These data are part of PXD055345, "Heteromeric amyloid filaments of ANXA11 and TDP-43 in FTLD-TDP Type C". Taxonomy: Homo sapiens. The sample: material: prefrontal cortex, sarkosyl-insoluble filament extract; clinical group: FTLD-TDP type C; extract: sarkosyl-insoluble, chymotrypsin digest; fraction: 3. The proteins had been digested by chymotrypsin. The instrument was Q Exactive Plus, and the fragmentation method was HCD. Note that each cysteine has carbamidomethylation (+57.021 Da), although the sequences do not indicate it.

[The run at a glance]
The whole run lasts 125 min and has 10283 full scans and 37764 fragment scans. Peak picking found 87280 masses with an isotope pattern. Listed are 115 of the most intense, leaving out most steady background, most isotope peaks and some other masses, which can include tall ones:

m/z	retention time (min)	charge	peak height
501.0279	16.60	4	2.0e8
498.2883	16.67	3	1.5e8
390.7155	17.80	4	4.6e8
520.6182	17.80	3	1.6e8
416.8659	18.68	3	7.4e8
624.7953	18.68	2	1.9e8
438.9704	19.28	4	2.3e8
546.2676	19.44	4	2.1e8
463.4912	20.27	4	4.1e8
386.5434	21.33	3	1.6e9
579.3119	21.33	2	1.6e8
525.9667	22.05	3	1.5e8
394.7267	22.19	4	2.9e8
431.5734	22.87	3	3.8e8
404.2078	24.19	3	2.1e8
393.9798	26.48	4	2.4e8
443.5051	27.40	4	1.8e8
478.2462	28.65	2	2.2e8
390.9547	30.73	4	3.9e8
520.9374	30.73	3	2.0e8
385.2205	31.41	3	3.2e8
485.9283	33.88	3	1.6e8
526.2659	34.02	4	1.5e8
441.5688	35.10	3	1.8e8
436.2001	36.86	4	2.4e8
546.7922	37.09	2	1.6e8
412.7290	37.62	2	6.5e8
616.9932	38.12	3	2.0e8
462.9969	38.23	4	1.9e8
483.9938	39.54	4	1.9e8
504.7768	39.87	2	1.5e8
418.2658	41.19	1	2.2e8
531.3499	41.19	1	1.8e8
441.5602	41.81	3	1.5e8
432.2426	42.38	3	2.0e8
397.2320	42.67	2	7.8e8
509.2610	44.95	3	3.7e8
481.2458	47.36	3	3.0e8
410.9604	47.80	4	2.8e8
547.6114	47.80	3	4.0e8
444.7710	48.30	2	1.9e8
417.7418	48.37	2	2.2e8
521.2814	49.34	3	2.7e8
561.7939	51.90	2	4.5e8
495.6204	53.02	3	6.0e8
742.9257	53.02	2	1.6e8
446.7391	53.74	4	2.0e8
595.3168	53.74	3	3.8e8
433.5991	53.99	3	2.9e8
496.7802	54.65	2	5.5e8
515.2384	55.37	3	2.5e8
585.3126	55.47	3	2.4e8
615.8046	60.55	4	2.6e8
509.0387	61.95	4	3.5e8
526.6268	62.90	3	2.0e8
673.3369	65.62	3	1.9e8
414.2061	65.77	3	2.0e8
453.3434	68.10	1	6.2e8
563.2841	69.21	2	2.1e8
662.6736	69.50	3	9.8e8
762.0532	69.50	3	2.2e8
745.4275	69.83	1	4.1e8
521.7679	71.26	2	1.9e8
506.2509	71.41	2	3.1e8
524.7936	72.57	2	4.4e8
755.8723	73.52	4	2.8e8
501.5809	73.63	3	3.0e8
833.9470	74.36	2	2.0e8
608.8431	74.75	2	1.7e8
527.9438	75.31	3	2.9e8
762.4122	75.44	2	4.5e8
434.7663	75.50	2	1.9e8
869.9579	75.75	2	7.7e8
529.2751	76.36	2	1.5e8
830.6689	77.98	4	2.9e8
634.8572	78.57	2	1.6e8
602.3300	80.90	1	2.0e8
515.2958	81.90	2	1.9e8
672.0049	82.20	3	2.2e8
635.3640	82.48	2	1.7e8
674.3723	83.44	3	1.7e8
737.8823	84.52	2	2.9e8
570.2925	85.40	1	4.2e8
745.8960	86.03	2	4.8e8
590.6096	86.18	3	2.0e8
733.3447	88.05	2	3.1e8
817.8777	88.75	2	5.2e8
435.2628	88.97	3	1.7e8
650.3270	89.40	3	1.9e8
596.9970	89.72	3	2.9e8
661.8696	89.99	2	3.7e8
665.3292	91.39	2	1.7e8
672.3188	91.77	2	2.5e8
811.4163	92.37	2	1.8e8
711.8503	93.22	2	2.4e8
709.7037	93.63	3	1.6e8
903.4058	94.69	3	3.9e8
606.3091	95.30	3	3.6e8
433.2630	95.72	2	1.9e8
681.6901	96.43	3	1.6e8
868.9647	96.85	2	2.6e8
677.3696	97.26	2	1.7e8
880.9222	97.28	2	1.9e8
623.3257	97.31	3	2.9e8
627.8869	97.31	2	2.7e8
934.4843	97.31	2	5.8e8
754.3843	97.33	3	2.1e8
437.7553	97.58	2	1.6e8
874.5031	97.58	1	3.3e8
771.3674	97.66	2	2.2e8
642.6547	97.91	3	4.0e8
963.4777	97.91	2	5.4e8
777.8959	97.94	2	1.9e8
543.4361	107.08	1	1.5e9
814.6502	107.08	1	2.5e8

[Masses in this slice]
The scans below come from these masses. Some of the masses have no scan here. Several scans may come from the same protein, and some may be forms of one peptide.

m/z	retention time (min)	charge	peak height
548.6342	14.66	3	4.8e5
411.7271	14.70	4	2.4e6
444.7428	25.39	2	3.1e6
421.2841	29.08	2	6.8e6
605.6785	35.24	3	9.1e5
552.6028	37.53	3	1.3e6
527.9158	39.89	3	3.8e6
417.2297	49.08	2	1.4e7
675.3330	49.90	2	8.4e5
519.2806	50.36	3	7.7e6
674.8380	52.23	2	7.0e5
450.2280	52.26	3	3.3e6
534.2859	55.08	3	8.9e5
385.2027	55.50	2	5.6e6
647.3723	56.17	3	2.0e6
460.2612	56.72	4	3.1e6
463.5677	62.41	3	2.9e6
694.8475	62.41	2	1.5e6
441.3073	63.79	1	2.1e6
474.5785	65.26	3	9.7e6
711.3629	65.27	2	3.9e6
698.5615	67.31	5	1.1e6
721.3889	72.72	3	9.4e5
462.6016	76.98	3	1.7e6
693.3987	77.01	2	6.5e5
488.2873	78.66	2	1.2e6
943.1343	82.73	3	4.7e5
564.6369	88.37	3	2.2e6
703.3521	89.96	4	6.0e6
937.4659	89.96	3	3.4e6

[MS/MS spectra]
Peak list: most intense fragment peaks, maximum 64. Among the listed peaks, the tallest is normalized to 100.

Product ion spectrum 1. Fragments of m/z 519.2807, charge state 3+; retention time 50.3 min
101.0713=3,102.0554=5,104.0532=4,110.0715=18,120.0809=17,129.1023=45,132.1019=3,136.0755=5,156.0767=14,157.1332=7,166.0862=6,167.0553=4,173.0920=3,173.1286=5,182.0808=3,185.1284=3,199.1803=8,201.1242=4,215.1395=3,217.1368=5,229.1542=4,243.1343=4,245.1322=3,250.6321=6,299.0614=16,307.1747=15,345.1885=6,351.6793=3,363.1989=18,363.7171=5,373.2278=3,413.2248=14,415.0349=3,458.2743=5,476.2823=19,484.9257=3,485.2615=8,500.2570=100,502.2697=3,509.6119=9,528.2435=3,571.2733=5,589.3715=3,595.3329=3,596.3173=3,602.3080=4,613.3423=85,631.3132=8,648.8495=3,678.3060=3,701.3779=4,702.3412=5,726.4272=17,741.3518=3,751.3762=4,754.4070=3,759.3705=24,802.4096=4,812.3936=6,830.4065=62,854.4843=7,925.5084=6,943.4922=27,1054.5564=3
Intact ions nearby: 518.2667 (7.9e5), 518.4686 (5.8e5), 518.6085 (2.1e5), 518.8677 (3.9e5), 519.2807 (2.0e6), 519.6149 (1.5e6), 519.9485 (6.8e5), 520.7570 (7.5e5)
Assignment: KMIEEAGAIISTRH 99%
Source protein: Cytosolic acyl coenzyme A thioester hydrolase (ACOT7, O00154)
Labelled peaks: 156.08: y1 +H, 413.22: y3 +TR, 500.26: y4 +S, 250.63: y4++, 613.34: y5 +I, 307.17: y5++, 726.43: y6 +I, 363.72: y6++, 854.48: y8 +GA, 1054.56: y10 +EA, 648.85: y12++ +IE, 373.23: b3 +KMI, 502.27: b4 +E, 631.31: b5 +E, 351.68: b6++ +A, 759.37: b7 +G, 830.41: b8 +A, 943.49: b9 +I, 595.33: y5-H2O, 596.32: y5-NH3, 812.39: b8-H2O, 802.41: a8, 157.13: int(AI-CO), 173.13: int(IS-CO), 185.13: int(AI), 201.12: int(IS), 215.14: int(IE-CO), 217.14: int(MI-CO), 243.13: int(IE), 245.13: int(MI), 345.19: int(STR), 458.27: int(ISTR), 102.06: Imm-E, 104.05: Imm-M, 110.07: Imm-H

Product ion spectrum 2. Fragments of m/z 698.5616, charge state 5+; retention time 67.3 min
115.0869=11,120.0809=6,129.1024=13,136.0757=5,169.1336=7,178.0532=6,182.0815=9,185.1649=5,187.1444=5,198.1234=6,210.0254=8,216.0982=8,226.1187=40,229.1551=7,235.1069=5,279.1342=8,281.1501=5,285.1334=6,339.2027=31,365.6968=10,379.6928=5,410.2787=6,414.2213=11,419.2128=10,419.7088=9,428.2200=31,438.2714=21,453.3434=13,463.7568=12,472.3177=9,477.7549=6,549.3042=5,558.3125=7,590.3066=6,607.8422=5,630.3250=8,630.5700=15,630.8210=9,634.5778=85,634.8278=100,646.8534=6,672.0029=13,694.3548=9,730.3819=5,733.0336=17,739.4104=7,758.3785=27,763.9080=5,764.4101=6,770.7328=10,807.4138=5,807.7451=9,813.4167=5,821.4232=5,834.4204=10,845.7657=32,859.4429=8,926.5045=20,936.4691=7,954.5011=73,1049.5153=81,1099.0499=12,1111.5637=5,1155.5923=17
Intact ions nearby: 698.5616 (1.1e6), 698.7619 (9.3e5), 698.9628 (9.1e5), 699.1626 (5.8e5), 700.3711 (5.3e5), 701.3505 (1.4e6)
Assignment: SQEGRSLPVPQLVPETEDEKKRFEEGKGRY 90%
Source protein: Cytosolic acyl coenzyme A thioester hydrolase (ACOT7, O00154)
Labelled peaks: 182.08: y1 +Y, 419.71: y7++, 763.91: y12++, 821.42: y13++ +D, 936.47: y15++ +TE, 1049.52: y17++ +PE, 1099.05: y18++ +V, 733.03: y18+++, 1155.59: y19++ +L, 770.73: y19+++, 813.42: y20+++ +Q, 845.77: y21+++ +P, 216.10: b2 +SQ, 758.38: b7, 379.69: b7++, 428.22: b8++ +P, 954.50: b9 +V, 477.75: b9++, 590.31: b11++ +PQ, 646.85: b12++ +L, 419.21: b8-H2O++, 730.38: a7, 926.50: a9, 198.12: int(PQ-CO), 226.12: int(PQ), 339.20: int(PQL), 438.27: int(VPQL), 120.08: Imm-F, 136.08: Imm-Y, 764.41: y12++ isotope

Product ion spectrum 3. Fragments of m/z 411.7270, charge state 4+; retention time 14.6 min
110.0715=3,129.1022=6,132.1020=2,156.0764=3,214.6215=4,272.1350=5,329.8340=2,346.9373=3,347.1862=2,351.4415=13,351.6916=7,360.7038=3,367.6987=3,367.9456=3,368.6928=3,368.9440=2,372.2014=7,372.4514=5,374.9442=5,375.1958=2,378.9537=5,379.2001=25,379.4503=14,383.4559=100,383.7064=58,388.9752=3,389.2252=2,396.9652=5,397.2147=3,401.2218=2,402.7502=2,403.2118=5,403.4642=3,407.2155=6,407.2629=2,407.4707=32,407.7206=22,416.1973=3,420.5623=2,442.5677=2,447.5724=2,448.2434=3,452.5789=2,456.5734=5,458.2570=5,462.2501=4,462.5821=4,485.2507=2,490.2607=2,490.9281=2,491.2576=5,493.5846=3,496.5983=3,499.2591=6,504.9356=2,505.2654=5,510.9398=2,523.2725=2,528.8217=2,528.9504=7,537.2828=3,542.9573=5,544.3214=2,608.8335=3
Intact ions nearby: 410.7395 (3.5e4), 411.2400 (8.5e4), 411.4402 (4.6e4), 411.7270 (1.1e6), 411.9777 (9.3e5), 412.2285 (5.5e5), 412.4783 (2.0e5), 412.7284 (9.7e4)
Assignment: RDRCKDRIQRQL 99%
Source protein: Syntaxin-1B (STX1B, P61266)
Labelled peaks: 132.10: y1 +L, 544.32: y4 +QRQ, 528.82: y8++, 608.83: y9++ +C, 458.26: y10+++ +R, 496.60: y11+++ +D, 272.14: b2 +RD, 214.62: b3++ +R, 416.20: b6++ +CKD, 329.83: b7+++ +R, 462.25: b10+++ +IQR, 504.94: b11+++ +Q, 407.47: p-NH3++++, 407.72: p-NH3++++ isotope, 462.58: b10+++ isotope

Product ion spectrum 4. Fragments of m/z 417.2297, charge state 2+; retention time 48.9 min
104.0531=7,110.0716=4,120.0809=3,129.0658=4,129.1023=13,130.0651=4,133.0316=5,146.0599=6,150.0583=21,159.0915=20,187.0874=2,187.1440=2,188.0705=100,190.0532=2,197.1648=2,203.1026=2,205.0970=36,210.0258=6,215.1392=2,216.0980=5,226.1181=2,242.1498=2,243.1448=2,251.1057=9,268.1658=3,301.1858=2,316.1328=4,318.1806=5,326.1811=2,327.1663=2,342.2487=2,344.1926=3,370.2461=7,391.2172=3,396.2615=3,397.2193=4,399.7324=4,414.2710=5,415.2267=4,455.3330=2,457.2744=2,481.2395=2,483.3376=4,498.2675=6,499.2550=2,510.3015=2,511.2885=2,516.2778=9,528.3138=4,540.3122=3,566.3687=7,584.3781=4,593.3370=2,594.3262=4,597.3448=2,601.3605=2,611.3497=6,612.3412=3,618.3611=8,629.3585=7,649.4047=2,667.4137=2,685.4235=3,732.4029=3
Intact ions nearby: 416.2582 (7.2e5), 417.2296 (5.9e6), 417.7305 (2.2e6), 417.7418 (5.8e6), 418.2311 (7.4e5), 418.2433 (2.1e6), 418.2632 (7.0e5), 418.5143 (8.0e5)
Assignment: TNKATLW 99%
Source protein: Cytosolic acyl coenzyme A thioester hydrolase (ACOT7, O00154) (or a close relative)
Labelled peaks: 205.10: y1 +W, 318.18: y2 +L, 618.36: y5 +KAT, 732.40: y6 +N, 216.10: b2 +TN, 344.19: b3 +K, 415.23: b4 +A, 516.28: b5 +T, 629.36: b6 +L, 187.09: y1-H2O, 326.18: b3-H2O, 327.17: b3-NH3, 397.22: b4-H2O, 498.27: b5-H2O, 499.26: b5-NH3, 611.35: b6-H2O, 301.19: int(KAT), 414.27: int(KATL), 159.09: Imm-W

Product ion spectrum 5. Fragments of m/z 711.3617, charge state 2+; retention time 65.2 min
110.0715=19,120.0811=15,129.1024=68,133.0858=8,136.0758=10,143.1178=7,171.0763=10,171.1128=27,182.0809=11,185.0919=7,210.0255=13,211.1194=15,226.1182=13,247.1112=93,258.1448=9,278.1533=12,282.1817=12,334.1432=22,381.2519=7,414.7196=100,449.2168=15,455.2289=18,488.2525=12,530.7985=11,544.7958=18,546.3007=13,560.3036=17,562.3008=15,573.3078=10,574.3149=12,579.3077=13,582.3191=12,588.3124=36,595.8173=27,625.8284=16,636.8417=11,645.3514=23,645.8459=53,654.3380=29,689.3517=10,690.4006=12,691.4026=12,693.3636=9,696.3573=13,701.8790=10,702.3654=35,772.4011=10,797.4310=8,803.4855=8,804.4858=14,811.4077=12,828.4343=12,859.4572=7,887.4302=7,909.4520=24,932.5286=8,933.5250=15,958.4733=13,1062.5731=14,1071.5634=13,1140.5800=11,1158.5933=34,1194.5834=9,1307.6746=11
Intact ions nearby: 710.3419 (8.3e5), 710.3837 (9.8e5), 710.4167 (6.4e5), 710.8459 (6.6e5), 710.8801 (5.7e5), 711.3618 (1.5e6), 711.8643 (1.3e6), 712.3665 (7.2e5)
Assignment: ARVERTDFLSPM 99%
Source protein: Cytosolic acyl coenzyme A thioester hydrolase (ACOT7, O00154)
Labelled peaks: 247.11: y2 +PM, 334.14: y3 +S, 1194.58: y10, 828.43: b7, 414.72: b7++, 488.25: b8++ +F, 544.80: b9++ +L, 588.31: b10++ +S, 636.84: b11++ +P, 211.12: b2-NH3, 811.41: b7-NH3, 958.47: b8-NH3, 1071.56: b9-NH3, 1158.59: b10-NH3, 579.31: b10-H2O++, 702.37: p-H2O++, 120.08: Imm-F

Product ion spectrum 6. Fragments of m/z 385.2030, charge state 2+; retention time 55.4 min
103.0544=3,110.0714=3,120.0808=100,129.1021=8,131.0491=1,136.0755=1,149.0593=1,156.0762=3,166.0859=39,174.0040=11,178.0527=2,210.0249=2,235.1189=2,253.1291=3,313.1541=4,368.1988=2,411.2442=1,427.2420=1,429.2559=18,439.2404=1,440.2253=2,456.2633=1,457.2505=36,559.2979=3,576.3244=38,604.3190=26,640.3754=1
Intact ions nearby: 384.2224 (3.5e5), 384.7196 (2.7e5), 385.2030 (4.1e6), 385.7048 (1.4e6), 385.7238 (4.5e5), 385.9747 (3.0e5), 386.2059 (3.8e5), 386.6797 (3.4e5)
Assignment: RAASAFF 50%; or anything else 50%
Source protein: Cytosolic acyl coenzyme A thioester hydrolase (ACOT7, O00154), if the peptide is right
Labelled peaks: 166.09: y1 +F, 313.15: y2 +F, 457.25: b5, 604.32: b6 +F, 368.20: b4-H2O, 439.24: b5-H2O, 440.23: b5-NH3, 429.26: a5, 576.32: a6, 120.08: Imm-F

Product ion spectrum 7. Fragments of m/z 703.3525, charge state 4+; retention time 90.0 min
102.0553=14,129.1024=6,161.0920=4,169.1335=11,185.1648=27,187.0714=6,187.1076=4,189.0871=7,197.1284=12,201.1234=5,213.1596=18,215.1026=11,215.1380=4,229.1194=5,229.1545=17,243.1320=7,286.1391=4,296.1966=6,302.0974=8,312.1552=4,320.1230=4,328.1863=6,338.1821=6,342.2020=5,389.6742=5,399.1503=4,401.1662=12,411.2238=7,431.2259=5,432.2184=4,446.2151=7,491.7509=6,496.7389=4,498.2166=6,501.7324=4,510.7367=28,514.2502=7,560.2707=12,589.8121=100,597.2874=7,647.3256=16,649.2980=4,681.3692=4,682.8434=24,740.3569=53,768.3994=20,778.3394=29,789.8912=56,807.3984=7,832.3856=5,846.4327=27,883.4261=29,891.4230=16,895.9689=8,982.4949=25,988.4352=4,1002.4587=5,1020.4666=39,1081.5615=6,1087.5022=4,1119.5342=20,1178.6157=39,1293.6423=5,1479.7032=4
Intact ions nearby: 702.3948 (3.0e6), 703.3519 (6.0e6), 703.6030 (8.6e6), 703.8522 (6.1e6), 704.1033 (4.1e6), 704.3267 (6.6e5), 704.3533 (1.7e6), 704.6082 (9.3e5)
Assignment: TSNKSMEIEVLVDADPVVDSSQKRY 99%
Source protein: Cytosolic acyl coenzyme A thioester hydrolase (ACOT7, O00154)
Labelled peaks: 338.18: y2 +RY, 681.37: y5 +SQK, 768.40: y6 +S, 883.43: y7 +D, 982.49: y8 +V, 491.75: y8++, 1081.56: y9 +V, 1178.62: y10 +P, 589.81: y10++, 1293.64: y11 +D, 647.33: y11++, 682.84: y12++ +A, 1479.70: y13 +D, 740.36: y13++, 789.89: y14++ +V, 846.43: y15++ +L, 895.97: y16++ +V, 189.09: b2 +TS, 431.23: b4 +NK, 649.30: b6 +SM, 778.34: b7 +E, 389.67: b7++, 891.42: b8 +I, 446.22: b8++, 1020.47: b9 +E, 510.74: b9++, 1119.53: b10 +V, 560.27: b10++, 1002.46: b9-H2O, 501.73: b9-H2O++, 161.09: a2, 169.13: int(PV-CO), 185.16: int(VL-CO), 187.07: int(DA), 187.11: int(VD-CO), 197.13: int(PV), 201.12: int(EV-CO), 213.16: int(VL), 215.10: int(VD), 215.14: int(EI-CO), 229.12: int(EV), 243.13: int(EI), 286.14: int(VDA), 296.20: int(PVV), 302.10: int(DAD), 312.16: int(DPV), 328.19: int(LVD), 342.20: int(IEV), 399.15: int(DADP), 401.17: int(VDAD), 411.22: int(DPVV), 102.06: Imm-E

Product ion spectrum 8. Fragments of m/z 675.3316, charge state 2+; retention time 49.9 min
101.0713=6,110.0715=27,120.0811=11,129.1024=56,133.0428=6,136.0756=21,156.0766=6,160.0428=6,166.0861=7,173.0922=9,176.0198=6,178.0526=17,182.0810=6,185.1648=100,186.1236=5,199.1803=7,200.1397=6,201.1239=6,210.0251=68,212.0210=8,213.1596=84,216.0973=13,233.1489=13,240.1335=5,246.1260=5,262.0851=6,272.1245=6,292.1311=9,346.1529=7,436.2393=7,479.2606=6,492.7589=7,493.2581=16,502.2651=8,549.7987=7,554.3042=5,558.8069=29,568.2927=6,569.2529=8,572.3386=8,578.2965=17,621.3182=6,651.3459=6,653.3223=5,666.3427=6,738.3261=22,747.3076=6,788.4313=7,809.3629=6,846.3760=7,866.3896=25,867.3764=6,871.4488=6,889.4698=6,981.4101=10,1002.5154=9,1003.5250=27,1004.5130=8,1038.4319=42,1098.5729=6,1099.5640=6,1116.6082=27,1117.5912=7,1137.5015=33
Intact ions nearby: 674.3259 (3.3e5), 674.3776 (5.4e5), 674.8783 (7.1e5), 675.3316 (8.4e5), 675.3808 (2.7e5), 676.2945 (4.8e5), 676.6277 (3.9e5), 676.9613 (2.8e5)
Assignment: VIVGDGACGKTCL 99%
Source protein: Transforming protein RhoA (RHOA, P61586) (or a close relative)
Labelled peaks: 292.13: y2 +CL, 578.30: y5 +GKT, 738.33: y6 +C, 809.36: y7 +A, 866.39: y8 +G, 981.41: y9 +D, 1038.43: y10 +G, 1137.50: y11 +V, 569.25: y11++, 213.16: b2 +VI, 185.16: a2, 272.12: int(VGD), 346.15: int(CGK), 133.04: Imm-C(cam)

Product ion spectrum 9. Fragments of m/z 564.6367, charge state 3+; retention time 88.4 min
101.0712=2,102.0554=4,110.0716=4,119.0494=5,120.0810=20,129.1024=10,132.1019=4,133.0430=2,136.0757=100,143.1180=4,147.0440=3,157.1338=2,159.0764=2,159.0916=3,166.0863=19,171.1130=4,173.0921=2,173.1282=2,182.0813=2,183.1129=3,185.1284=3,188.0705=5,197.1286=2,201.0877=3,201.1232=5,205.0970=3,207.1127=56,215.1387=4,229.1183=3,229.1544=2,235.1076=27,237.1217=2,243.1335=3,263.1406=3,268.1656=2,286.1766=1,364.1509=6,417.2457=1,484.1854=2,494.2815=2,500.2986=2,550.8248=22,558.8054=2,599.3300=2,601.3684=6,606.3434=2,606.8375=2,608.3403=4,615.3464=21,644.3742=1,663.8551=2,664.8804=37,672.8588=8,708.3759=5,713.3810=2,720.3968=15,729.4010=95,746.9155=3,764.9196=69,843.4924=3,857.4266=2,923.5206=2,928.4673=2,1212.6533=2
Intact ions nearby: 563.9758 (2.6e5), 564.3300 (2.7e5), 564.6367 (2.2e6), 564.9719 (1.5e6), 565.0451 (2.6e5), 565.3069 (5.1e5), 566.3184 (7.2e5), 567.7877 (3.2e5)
Assignment: YAEVETRIEALREL 99%
Source protein: Exocyst complex component 2 (EXOC2, Q96KP1)
Labelled peaks: 132.10: y1 +L, 417.25: y3 +RE, 601.37: y5 +AL, 843.49: y7 +IE, 500.30: y8++ +R, 550.82: y9++ +T, 615.35: y10++ +E, 664.88: y11++ +V, 729.40: y12++ +E, 764.92: y13++ +A, 235.11: b2 +YA, 364.15: b3 +E, 243.13: y2-H2O, 713.38: y6-NH3, 1212.65: y10-NH3, 606.34: y10-H2O++, 606.84: y10-NH3++, 720.40: y12-H2O++, 207.11: a2, 157.13: int(AL-CO), 173.09: int(AE-CO), 185.13: int(AL), 201.09: int(AE), 201.12: int(EV-CO), 229.12: int(EV), 102.06: Imm-E, 136.08: Imm-Y

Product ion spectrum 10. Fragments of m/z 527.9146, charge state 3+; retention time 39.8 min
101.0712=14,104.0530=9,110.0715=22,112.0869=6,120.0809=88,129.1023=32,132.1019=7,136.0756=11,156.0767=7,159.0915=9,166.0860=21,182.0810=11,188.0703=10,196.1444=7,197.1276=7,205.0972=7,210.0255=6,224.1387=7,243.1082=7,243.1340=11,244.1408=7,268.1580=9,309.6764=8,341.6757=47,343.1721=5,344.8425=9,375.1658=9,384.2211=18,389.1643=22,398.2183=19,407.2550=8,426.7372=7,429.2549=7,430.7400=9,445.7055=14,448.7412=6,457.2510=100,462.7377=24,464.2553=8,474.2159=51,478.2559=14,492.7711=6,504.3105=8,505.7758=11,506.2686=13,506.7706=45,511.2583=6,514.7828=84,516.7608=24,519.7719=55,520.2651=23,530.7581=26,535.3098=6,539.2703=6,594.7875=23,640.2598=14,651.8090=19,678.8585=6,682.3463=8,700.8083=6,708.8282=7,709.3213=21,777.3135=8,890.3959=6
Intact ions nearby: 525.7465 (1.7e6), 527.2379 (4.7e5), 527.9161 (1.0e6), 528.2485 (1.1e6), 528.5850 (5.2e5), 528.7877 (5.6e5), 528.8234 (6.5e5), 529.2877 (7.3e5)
Assignment: ARDCHHLGIQNNF 99%
Source protein: Deoxynucleoside triphosphate triphosphohydrolase SAMHD1 (SAMHD1, Q9Y3Z3)
Labelled peaks: 166.09: y1 +F, 343.17: b3 +ARD, 640.26: b5 +CH, 777.31: b6 +H, 389.16: b6++, 890.40: b7 +L, 445.71: b7++, 474.22: b8++ +G, 530.76: b9++ +I, 594.79: b10++ +Q, 651.81: b11++ +N, 708.83: b12++ +N, 101.07: Imm-Q, 110.07: Imm-H, 112.09: Imm-R-NH3, 120.08: Imm-F

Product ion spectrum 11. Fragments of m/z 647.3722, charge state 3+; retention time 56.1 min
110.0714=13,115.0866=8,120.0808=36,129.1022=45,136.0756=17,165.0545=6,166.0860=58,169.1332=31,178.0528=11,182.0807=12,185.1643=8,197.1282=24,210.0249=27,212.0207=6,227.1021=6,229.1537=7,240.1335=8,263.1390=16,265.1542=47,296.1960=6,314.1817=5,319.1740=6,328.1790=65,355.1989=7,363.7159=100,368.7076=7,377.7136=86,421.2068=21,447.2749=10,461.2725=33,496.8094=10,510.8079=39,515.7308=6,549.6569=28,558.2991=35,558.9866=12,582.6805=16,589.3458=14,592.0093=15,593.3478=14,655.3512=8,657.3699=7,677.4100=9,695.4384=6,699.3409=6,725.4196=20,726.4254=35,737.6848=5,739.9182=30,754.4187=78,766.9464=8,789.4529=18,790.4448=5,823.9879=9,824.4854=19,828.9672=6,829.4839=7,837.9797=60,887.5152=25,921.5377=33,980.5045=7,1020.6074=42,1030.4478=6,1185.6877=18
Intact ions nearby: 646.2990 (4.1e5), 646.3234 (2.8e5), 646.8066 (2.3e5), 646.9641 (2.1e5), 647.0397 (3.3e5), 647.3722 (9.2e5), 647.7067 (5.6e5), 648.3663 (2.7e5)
Assignment: KRGSEPVPEKKLEPVVF selected as M+1 90%
Source protein: Stromal membrane-associated protein 2 (SMAP2, Q8WU79)
Labelled peaks: 166.09: y1 +F, 265.15: y2 +V, 461.27: y4 +PV, 1185.69: y10, 593.35: y10++, 558.30: b5, 655.35: b6 +P, 328.18: b6++, 754.42: b7 +V, 377.71: b7++, 739.92: b13++, 837.98: b15++ +PV, 887.52: b16++ +V, 790.44: y14-H2O++, 319.17: b6-H2O++, 368.71: b7-H2O++, 828.97: b15-H2O++, 726.43: a7, 169.13: int(PV-CO), 197.13: int(PV), 227.10: int(EP), 296.20: int(PVV), 355.20: int(PEK), 725.42: int(PEKKLE), 120.08: Imm-F

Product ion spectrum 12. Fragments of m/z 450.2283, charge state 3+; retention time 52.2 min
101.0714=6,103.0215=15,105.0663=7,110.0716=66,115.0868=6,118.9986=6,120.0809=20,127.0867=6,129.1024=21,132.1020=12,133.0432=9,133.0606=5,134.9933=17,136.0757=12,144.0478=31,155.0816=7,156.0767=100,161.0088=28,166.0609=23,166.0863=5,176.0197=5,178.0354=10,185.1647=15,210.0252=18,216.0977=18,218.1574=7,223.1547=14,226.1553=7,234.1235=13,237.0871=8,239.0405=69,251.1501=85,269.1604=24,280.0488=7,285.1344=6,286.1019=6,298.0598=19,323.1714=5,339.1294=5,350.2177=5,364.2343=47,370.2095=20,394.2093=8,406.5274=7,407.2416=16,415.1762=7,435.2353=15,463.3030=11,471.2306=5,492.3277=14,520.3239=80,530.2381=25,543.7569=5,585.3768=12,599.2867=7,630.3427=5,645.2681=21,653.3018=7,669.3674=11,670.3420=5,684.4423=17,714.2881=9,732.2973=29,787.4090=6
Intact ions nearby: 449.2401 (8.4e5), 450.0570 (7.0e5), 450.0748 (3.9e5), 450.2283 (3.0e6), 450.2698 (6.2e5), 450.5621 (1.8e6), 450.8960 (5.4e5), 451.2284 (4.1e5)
Assignment: IHLVGPSDCTLH 99%
Source protein: Cytosolic acyl coenzyme A thioester hydrolase (ACOT7, O00154) (or a close relative)
Labelled peaks: 156.08: y1 +H, 269.16: y2 +L, 370.21: y3 +T, 530.24: y4 +C, 645.27: y5 +D, 732.30: y6 +S, 415.18: y7++ +P, 251.15: b2 +IH, 364.23: b3 +L, 463.30: b4 +V, 520.32: b5 +G, 714.29: y6-H2O, 223.15: a2, 492.33: a5, 127.09: int(GP-CO), 155.08: int(GP), 350.22: int(HLV), 407.24: int(HLVG), 110.07: Imm-H, 133.04: Imm-C(cam)

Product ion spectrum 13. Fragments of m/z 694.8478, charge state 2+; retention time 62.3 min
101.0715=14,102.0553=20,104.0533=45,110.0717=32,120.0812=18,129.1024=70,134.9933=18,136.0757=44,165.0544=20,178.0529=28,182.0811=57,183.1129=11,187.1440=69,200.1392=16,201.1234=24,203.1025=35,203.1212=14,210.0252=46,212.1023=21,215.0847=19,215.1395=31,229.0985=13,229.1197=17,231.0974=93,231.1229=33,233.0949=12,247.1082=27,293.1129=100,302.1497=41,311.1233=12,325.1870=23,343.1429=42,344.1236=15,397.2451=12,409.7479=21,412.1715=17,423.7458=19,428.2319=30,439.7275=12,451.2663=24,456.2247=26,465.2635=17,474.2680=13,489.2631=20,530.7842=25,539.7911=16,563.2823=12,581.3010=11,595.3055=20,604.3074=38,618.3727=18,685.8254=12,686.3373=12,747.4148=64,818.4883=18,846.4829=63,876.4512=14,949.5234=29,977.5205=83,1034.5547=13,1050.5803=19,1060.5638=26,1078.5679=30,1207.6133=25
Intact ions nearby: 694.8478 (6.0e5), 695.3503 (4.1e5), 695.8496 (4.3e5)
Assignment: SRKFVEVMTEY 99%
Source protein: Syntaxin-1B (STX1B, P61266)
Labelled peaks: 182.08: y1 +Y, 311.12: y2 +E, 412.17: y3 +T, 618.37: b5, 747.41: b6 +E, 846.48: b7 +V, 423.75: b7++, 977.52: b8 +M, 489.26: b8++, 1078.57: b9 +T, 539.79: b9++, 1207.61: b10 +E, 604.31: b10++, 293.11: y2-H2O, 1060.56: b9-H2O, 530.78: b9-H2O++, 595.31: b10-H2O++, 818.49: a7, 949.52: a8, 1050.58: a9, 686.34: p-NH3++, 201.12: int(VE-CO), 203.10: int(TE-CO), 215.08: int(MT-H2O), 229.12: int(VE), 231.10: int(TE), 233.09: int(MT), 102.06: Imm-E, 104.05: Imm-M, 120.08: Imm-F, 136.08: Imm-Y

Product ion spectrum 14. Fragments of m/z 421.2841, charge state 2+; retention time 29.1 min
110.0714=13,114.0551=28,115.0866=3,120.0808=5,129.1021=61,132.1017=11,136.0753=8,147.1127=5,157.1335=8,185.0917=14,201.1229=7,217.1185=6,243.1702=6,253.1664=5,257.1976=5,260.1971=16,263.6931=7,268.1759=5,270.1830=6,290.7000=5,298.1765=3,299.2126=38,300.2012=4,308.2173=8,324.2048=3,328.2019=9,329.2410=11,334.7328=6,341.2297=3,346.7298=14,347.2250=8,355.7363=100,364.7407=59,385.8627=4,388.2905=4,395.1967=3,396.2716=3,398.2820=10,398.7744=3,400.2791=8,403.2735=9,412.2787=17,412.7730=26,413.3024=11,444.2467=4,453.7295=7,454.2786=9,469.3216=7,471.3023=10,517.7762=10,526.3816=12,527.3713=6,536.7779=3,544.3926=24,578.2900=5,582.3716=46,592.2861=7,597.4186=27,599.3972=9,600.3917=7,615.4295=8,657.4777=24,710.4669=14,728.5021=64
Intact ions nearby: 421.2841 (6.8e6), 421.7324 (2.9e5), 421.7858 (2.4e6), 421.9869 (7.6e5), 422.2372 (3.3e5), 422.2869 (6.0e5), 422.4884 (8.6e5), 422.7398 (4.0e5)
Assignment: (+42.01)-AAIRKKL 98%
Source protein: Transforming protein RhoA (RHOA, P61586) (or a close relative)
Labelled peaks: 132.10: y1 +L, 260.20: y2 +K, 388.29: y3 +K, 544.39: y4 +R, 657.48: y5 +I, 329.24: y5++, 114.06: b1 +(+42.01)-A, 185.09: b2 +A, 298.18: b3 +I, 454.28: b4 +R, 582.37: b5 +K, 710.47: b6 +K, 355.74: b6++, 243.17: y2-NH3, 526.38: y4-H2O, 527.37: y4-NH3, 346.73: b6-H2O++, 347.23: b6-NH3++, 270.18: a3, 412.28: p-H2O++, 412.77: p-NH3++, 257.20: int(KK), 341.23: int(AIR), 469.32: int(AIRK)

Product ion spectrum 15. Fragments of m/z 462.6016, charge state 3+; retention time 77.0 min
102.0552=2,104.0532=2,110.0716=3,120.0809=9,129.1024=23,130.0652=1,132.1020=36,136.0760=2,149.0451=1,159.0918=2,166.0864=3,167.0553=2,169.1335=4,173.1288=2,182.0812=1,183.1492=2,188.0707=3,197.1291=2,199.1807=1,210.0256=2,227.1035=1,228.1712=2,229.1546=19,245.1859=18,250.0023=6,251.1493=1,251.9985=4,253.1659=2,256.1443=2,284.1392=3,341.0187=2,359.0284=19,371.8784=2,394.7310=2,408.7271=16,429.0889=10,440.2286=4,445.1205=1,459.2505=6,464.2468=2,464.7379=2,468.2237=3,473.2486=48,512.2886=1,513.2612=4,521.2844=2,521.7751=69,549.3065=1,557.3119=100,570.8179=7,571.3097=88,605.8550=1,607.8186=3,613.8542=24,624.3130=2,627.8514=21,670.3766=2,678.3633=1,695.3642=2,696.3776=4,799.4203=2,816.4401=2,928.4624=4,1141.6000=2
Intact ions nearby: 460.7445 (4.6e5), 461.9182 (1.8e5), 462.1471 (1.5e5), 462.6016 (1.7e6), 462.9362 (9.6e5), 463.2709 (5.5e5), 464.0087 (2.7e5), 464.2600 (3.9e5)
Assignment: LRRGGFEEPVLL 90%
Source protein: Deoxynucleoside triphosphate triphosphohydrolase SAMHD1 (SAMHD1, Q9Y3Z3)
Labelled peaks: 132.10: y1 +L, 245.19: y2 +L, 816.44: b7, 408.73: b7++, 473.25: b8++ +E, 521.78: b9++ +P, 571.31: b10++ +V, 627.85: b11++ +L, 253.17: b2-NH3, 670.38: b6-NH3, 799.42: b7-NH3, 928.46: b8-NH3, 464.25: b8-H2O++, 464.74: b8-NH3++, 513.26: b9-NH3++, 169.13: int(PV-CO), 197.13: int(PV), 227.10: int(EP), 102.06: Imm-E, 120.08: Imm-F

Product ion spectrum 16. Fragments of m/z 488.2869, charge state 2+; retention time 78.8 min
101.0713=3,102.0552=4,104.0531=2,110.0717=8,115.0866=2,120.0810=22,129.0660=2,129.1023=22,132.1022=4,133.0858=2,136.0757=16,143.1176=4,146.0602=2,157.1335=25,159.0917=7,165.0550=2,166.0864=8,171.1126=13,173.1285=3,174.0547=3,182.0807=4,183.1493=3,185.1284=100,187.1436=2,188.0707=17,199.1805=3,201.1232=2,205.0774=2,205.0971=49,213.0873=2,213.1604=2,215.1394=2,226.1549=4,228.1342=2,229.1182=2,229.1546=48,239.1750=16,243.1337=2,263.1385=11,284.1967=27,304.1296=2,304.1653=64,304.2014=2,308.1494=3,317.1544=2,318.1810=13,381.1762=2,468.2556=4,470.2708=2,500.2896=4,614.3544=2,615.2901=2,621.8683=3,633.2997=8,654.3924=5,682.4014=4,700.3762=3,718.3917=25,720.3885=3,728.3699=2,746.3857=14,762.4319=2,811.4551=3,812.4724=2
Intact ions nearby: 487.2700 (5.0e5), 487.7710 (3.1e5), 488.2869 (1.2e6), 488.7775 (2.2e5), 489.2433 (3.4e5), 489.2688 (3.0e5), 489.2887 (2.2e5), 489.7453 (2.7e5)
Assignment: not identified

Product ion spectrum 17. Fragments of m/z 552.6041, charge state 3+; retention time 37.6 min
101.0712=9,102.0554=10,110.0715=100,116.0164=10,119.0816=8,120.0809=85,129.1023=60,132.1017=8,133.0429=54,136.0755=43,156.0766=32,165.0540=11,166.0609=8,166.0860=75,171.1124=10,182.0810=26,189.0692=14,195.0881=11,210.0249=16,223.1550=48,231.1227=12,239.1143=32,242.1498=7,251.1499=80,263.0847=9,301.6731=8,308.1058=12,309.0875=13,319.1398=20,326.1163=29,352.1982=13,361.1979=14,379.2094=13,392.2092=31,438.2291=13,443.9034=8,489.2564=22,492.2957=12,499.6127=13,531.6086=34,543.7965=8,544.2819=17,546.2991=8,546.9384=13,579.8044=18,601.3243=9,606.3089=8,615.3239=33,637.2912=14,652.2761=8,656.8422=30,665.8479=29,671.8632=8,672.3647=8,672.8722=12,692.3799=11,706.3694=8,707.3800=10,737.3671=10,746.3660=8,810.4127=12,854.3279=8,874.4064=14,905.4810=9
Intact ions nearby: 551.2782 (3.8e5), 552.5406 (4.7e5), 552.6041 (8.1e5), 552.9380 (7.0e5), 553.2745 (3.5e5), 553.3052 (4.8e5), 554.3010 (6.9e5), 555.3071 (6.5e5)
Assignment: HLQLQSKHDAATCF 99%
Source protein: Alpha-soluble NSF attachment protein (NAPA, P54920)
Labelled peaks: 166.09: y1 +F, 326.12: y2 +C, 251.15: b2 +HL, 379.21: b3 +Q, 492.30: b4 +L, 707.38: b6 +QS, 544.28: b9++ +KHD, 579.80: b10++ +A, 615.32: b11++ +A, 665.85: b12++ +T, 308.11: y2-H2O, 361.20: b3-H2O, 301.67: b5-H2O++, 606.31: b11-H2O++, 656.84: b12-H2O++, 223.16: a2, 242.15: int(LQ), 101.07: Imm-Q, 110.07: Imm-H, 120.08: Imm-F, 133.04: Imm-C(cam)

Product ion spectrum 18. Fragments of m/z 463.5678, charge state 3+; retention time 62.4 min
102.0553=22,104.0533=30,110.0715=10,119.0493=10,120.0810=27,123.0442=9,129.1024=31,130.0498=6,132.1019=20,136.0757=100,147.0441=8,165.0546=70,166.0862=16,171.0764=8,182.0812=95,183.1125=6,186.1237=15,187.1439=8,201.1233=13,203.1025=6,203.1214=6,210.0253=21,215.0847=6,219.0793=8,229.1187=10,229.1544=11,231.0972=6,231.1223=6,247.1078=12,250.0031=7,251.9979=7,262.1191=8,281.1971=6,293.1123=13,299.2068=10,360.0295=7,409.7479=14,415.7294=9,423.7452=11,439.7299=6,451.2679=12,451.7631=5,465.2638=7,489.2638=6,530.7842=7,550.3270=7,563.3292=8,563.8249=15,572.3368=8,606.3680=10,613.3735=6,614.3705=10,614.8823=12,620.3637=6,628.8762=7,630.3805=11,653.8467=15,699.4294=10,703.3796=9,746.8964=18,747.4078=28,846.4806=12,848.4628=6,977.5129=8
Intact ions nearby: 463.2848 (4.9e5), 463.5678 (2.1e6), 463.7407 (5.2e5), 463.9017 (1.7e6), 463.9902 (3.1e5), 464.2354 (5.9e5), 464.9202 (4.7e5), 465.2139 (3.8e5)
Same neutral mass as scan 13, at another charge and at about the same time. The peaks in common include scan 13's b6, b7, b7++, b8, b8++ and y1.
Assignment: SRKFVEVMTEY 90%
Source protein: Syntaxin-1B (STX1B, P61266)
Labelled peaks: 182.08: y1 +Y, 747.41: b6, 846.48: b7 +V, 423.75: b7++, 977.51: b8 +M, 489.26: b8++, 293.11: y2-H2O, 530.78: b9-H2O++, 102.06: Imm-E, 104.05: Imm-M, 120.08: Imm-F, 136.08: Imm-Y

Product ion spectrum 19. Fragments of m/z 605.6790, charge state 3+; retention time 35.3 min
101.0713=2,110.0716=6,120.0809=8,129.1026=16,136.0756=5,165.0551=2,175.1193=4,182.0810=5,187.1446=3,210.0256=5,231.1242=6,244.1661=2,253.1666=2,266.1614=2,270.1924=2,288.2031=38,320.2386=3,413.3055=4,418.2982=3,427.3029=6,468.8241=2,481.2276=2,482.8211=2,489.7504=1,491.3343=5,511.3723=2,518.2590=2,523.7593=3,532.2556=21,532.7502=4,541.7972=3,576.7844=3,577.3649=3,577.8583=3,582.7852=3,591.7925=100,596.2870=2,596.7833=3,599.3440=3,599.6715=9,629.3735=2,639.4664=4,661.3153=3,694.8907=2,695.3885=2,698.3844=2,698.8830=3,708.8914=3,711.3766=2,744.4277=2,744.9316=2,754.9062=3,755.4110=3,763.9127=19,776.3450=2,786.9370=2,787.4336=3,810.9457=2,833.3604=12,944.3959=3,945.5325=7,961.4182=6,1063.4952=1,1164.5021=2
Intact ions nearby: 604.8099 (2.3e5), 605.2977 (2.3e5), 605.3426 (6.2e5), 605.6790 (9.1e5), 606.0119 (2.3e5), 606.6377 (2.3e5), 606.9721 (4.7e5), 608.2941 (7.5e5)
Assignment: LRIKKTIQGDEEDLR selected as M+1 99%
Source protein: Alpha-soluble NSF attachment protein (NAPA, P54920)
Labelled peaks: 175.12: y1 +R, 288.20: y2 +L, 661.32: y5 +EED, 776.35: y6 +D, 833.36: y7 +G, 961.42: y8 +Q, 270.19: b2 +LR, 511.37: b4 +IK, 639.47: b5 +K, 320.24: b5++, 427.30: b7++ +TI, 491.33: b8++ +Q, 763.91: b13++, 944.40: y8-NH3, 253.17: b2-NH3, 418.30: b7-H2O++, 482.82: b8-NH3++, 754.91: b13-H2O++, 599.34: p-H2O+++, 599.67: p-NH3+++, 101.07: Imm-Q, 755.41: b13-H2O++ isotope

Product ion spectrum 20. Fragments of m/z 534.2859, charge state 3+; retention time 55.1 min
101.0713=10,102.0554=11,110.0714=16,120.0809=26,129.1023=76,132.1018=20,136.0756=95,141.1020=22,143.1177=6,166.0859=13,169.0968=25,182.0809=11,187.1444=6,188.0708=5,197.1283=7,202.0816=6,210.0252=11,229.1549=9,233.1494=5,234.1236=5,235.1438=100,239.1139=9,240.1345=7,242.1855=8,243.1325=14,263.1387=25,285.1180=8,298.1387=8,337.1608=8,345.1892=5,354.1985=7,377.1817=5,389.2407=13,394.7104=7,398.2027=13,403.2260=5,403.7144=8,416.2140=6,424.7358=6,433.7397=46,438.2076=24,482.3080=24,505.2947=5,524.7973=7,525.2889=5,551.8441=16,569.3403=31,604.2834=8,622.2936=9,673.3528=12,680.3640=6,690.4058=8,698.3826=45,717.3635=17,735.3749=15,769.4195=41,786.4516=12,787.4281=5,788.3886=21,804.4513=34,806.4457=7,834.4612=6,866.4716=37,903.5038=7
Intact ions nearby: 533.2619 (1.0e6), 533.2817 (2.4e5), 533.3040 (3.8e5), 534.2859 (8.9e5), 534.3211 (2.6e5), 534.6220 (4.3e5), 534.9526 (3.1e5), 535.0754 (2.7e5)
Assignment: AQHTPSLPAESPRPL 99%
Source protein: H(+)/Cl(-) exchange transporter 3 (CLCN3, P51790)
Labelled peaks: 132.10: y1 +L, 229.15: y2 +P, 482.31: y4 +PR, 569.34: y5 +S, 698.38: y6 +E, 769.42: y7 +A, 866.47: y8 +P, 433.74: y8++, 337.16: b3 +AQH, 438.21: b4 +T, 622.29: b6 +PS, 735.37: b7 +L, 424.74: y8-H2O++, 524.80: y10-H2O++, 525.29: y10-NH3++, 604.28: b6-H2O, 717.36: b7-H2O, 298.14: int(PAE), 101.07: Imm-Q, 102.06: Imm-E, 110.07: Imm-H

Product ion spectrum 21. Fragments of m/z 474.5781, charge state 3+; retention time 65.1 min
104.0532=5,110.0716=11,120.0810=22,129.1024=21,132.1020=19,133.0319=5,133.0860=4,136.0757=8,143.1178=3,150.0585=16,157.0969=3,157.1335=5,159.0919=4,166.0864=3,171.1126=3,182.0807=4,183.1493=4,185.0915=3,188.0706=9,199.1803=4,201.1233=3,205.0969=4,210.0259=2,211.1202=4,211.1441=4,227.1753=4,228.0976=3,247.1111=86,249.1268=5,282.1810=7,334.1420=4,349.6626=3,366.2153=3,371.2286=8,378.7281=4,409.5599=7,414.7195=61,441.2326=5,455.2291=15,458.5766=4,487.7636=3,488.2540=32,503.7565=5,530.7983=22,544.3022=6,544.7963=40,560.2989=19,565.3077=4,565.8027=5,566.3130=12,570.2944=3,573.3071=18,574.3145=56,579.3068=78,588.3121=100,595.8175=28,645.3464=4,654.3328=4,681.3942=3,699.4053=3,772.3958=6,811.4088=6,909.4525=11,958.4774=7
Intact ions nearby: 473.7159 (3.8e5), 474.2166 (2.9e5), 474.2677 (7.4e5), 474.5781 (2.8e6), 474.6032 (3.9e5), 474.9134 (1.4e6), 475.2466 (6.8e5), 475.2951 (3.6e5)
Same neutral mass as scan 5, in a different charge state and at about the same time. Shared peaks include that scan's b7++, b8++, b9++, b10++, y2 and y3.
Assignment: ARVERTDFLSPM 90%
Source protein: Cytosolic acyl coenzyme A thioester hydrolase (ACOT7, O00154)
Labelled peaks: 150.06: y1 +M, 247.11: y2 +P, 334.14: y3 +S, 414.72: b7++, 488.25: b8++ +F, 544.80: b9++ +L, 588.31: b10++ +S, 211.12: b2-NH3, 811.41: b7-NH3, 958.48: b8-NH3, 579.31: b10-H2O++, 157.10: int(SP-CO), 185.09: int(SP), 201.12: int(LS), 104.05: Imm-M, 120.08: Imm-F

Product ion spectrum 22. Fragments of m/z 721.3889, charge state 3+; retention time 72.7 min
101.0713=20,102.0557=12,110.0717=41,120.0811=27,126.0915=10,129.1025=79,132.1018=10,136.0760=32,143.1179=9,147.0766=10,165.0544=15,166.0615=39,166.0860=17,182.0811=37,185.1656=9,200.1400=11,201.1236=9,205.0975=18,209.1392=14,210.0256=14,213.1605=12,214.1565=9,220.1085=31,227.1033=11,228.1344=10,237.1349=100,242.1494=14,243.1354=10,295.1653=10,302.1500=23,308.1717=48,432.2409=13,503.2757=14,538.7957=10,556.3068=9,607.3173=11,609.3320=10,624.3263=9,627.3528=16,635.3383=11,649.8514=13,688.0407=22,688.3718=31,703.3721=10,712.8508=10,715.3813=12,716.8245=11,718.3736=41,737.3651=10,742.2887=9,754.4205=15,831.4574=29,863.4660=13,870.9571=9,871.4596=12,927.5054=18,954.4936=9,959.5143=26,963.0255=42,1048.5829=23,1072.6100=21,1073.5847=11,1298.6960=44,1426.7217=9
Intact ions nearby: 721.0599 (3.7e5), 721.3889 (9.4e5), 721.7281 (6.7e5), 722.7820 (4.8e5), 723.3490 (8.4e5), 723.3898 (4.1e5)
Assignment: VHALGEKQPELQISERDVL selected as M+1 90%
Source protein: Deoxynucleoside triphosphate triphosphohydrolase SAMHD1 (SAMHD1, Q9Y3Z3)
Labelled peaks: 132.10: y1 +L, 718.37: y6, 831.46: y7 +I, 959.51: y8 +Q, 1072.61: y9 +L, 1298.70: y11 +PE, 649.85: y11++, 870.96: y15++, 927.51: y16++ +L, 963.03: y17++ +A, 688.04: y18+++ +H, 237.13: b2 +VH, 308.17: b3 +A, 607.32: b6 +LGE, 863.47: b8 +KQ, 432.24: b8++, 213.16: y2-H2O, 209.14: a2, 715.38: p-NH3+++, 201.12: int(IS), 214.16: int(LQ-CO), 227.10: int(PE), 242.15: int(LQ), 243.14: int(EL), 101.07: Imm-Q, 102.06: Imm-E, 110.07: Imm-H, 688.37: y18+++ isotope, 871.46: y15++ isotope

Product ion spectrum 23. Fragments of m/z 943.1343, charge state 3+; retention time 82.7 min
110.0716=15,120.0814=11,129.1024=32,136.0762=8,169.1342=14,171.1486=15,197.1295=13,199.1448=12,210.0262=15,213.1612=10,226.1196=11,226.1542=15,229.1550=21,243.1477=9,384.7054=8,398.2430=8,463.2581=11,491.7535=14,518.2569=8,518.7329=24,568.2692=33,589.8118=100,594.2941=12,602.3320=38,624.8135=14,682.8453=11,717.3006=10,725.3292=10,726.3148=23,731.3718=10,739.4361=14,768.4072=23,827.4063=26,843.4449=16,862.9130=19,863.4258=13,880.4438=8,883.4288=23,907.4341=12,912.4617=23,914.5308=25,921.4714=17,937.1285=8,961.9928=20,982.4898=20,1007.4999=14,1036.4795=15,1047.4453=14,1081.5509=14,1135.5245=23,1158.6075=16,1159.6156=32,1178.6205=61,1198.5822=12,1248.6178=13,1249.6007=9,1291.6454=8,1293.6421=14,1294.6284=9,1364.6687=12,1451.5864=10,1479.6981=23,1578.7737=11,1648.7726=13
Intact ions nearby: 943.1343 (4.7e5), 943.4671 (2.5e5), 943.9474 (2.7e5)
Assignment: TSNKSM(+15.99)EIEVLVDADPVVDSSQKRY selected as M+1 99%
Source protein: Cytosolic acyl coenzyme A thioester hydrolase (ACOT7, O00154)
Labelled peaks: 768.41: y6, 384.71: y6++, 883.43: y7 +D, 982.49: y8 +V, 491.75: y8++, 1081.55: y9 +V, 1178.62: y10 +P, 589.81: y10++, 1293.64: y11 +D, 1364.67: y12 +A, 682.85: y12++, 1479.70: y13 +D, 1578.77: y14 +V, 1198.58: y21++, 518.26: b5, 907.43: b8 +M(+15.99)EI, 1036.48: b9 +E, 518.73: b9++, 1135.52: b10 +V, 568.27: b10++, 1248.62: b11 +L, 624.81: b11++, 1648.77: b15, 921.47: p-CH4SO+++, 937.13: p-NH3+++, 169.13: int(PV-CO), 171.15: int(VV-CO), 197.13: int(PV), 199.14: int(VV), 213.16: int(VL), 136.08: Imm-Y

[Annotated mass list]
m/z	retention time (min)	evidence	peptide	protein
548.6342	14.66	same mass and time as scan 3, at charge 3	RDRCKDRIQRQL	STX1B
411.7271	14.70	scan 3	RDRCKDRIQRQL	STX1B
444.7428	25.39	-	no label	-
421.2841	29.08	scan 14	(+42.01)-AAIRKKL	RHOA (or a close relative)
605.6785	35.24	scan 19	LRIKKTIQGDEEDLR selected as M+1	NAPA
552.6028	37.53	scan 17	HLQLQSKHDAATCF	NAPA
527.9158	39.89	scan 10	ARDCHHLGIQNNF	SAMHD1
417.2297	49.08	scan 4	TNKATLW	ACOT7 (or a close relative)
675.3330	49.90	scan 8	VIVGDGACGKTCL	RHOA (or a close relative)
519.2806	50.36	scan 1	KMIEEAGAIISTRH	ACOT7
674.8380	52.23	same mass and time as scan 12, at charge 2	IHLVGPSDCTLH	ACOT7 (or a close relative)
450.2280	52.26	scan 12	IHLVGPSDCTLH	ACOT7 (or a close relative)
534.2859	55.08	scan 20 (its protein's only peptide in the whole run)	AQHTPSLPAESPRPL	CLCN3 (rests on one peptide)
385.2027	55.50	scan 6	RAASAFF (uncertain)	ACOT7, if the peptide is right
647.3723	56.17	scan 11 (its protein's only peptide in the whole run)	KRGSEPVPEKKLEPVVF selected as M+1	SMAP2 (rests on one peptide)
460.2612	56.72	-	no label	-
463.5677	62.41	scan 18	SRKFVEVMTEY	STX1B
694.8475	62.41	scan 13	SRKFVEVMTEY	STX1B
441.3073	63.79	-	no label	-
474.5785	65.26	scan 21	ARVERTDFLSPM	ACOT7
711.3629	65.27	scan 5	ARVERTDFLSPM	ACOT7
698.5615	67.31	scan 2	SQEGRSLPVPQLVPETEDEKKRFEEGKGRY	ACOT7
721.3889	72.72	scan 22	VHALGEKQPELQISERDVL selected as M+1	SAMHD1
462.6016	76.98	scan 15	LRRGGFEEPVLL	SAMHD1
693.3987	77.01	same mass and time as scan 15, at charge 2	LRRGGFEEPVLL	SAMHD1
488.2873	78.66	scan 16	no label	-
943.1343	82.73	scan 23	TSNKSM(+15.99)EIEVLVDADPVVDSSQKRY selected as M+1	ACOT7
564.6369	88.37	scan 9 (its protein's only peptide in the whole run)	YAEVETRIEALREL	EXOC2 (rests on one peptide)
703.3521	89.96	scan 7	TSNKSMEIEVLVDADPVVDSSQKRY	ACOT7
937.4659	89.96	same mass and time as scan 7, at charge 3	TSNKSMEIEVLVDADPVVDSSQKRY	ACOT7

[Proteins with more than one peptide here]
- Scans 1, 2, 4, 5, 7, 12, 21 and 23: 6 peptides of Cytosolic acyl coenzyme A thioester hydrolase (ACOT7, O00154). These scans cover residues 78-91, 105-116, 155-161, 231-242, 299-323 and 336-365 of its 380 residues. 2 of the peptides could also come from a close relative. Scan 6 may belong here too.
- Scans 3, 13 and 18: 2 peptides of Syntaxin-1B (STX1B, P61266). These scans cover residues 123-133 and 141-152 of its 288 residues.
- Scans 8 and 14: 2 peptides of Transforming protein RhoA (RHOA, P61586). These scans cover residues 2-21 of its 193 residues. Each could also come from a close relative.
- Scans 10, 15 and 22: 3 peptides of Deoxynucleoside triphosphate triphosphohydrolase SAMHD1 (SAMHD1, Q9Y3Z3). These scans cover residues 54-65, 179-197 and 317-329 of its 626 residues.
- Scans 17 and 19: 2 peptides of Alpha-soluble NSF attachment protein (NAPA, P54920). These scans cover residues 72-85 and 281-295 of its 295 residues.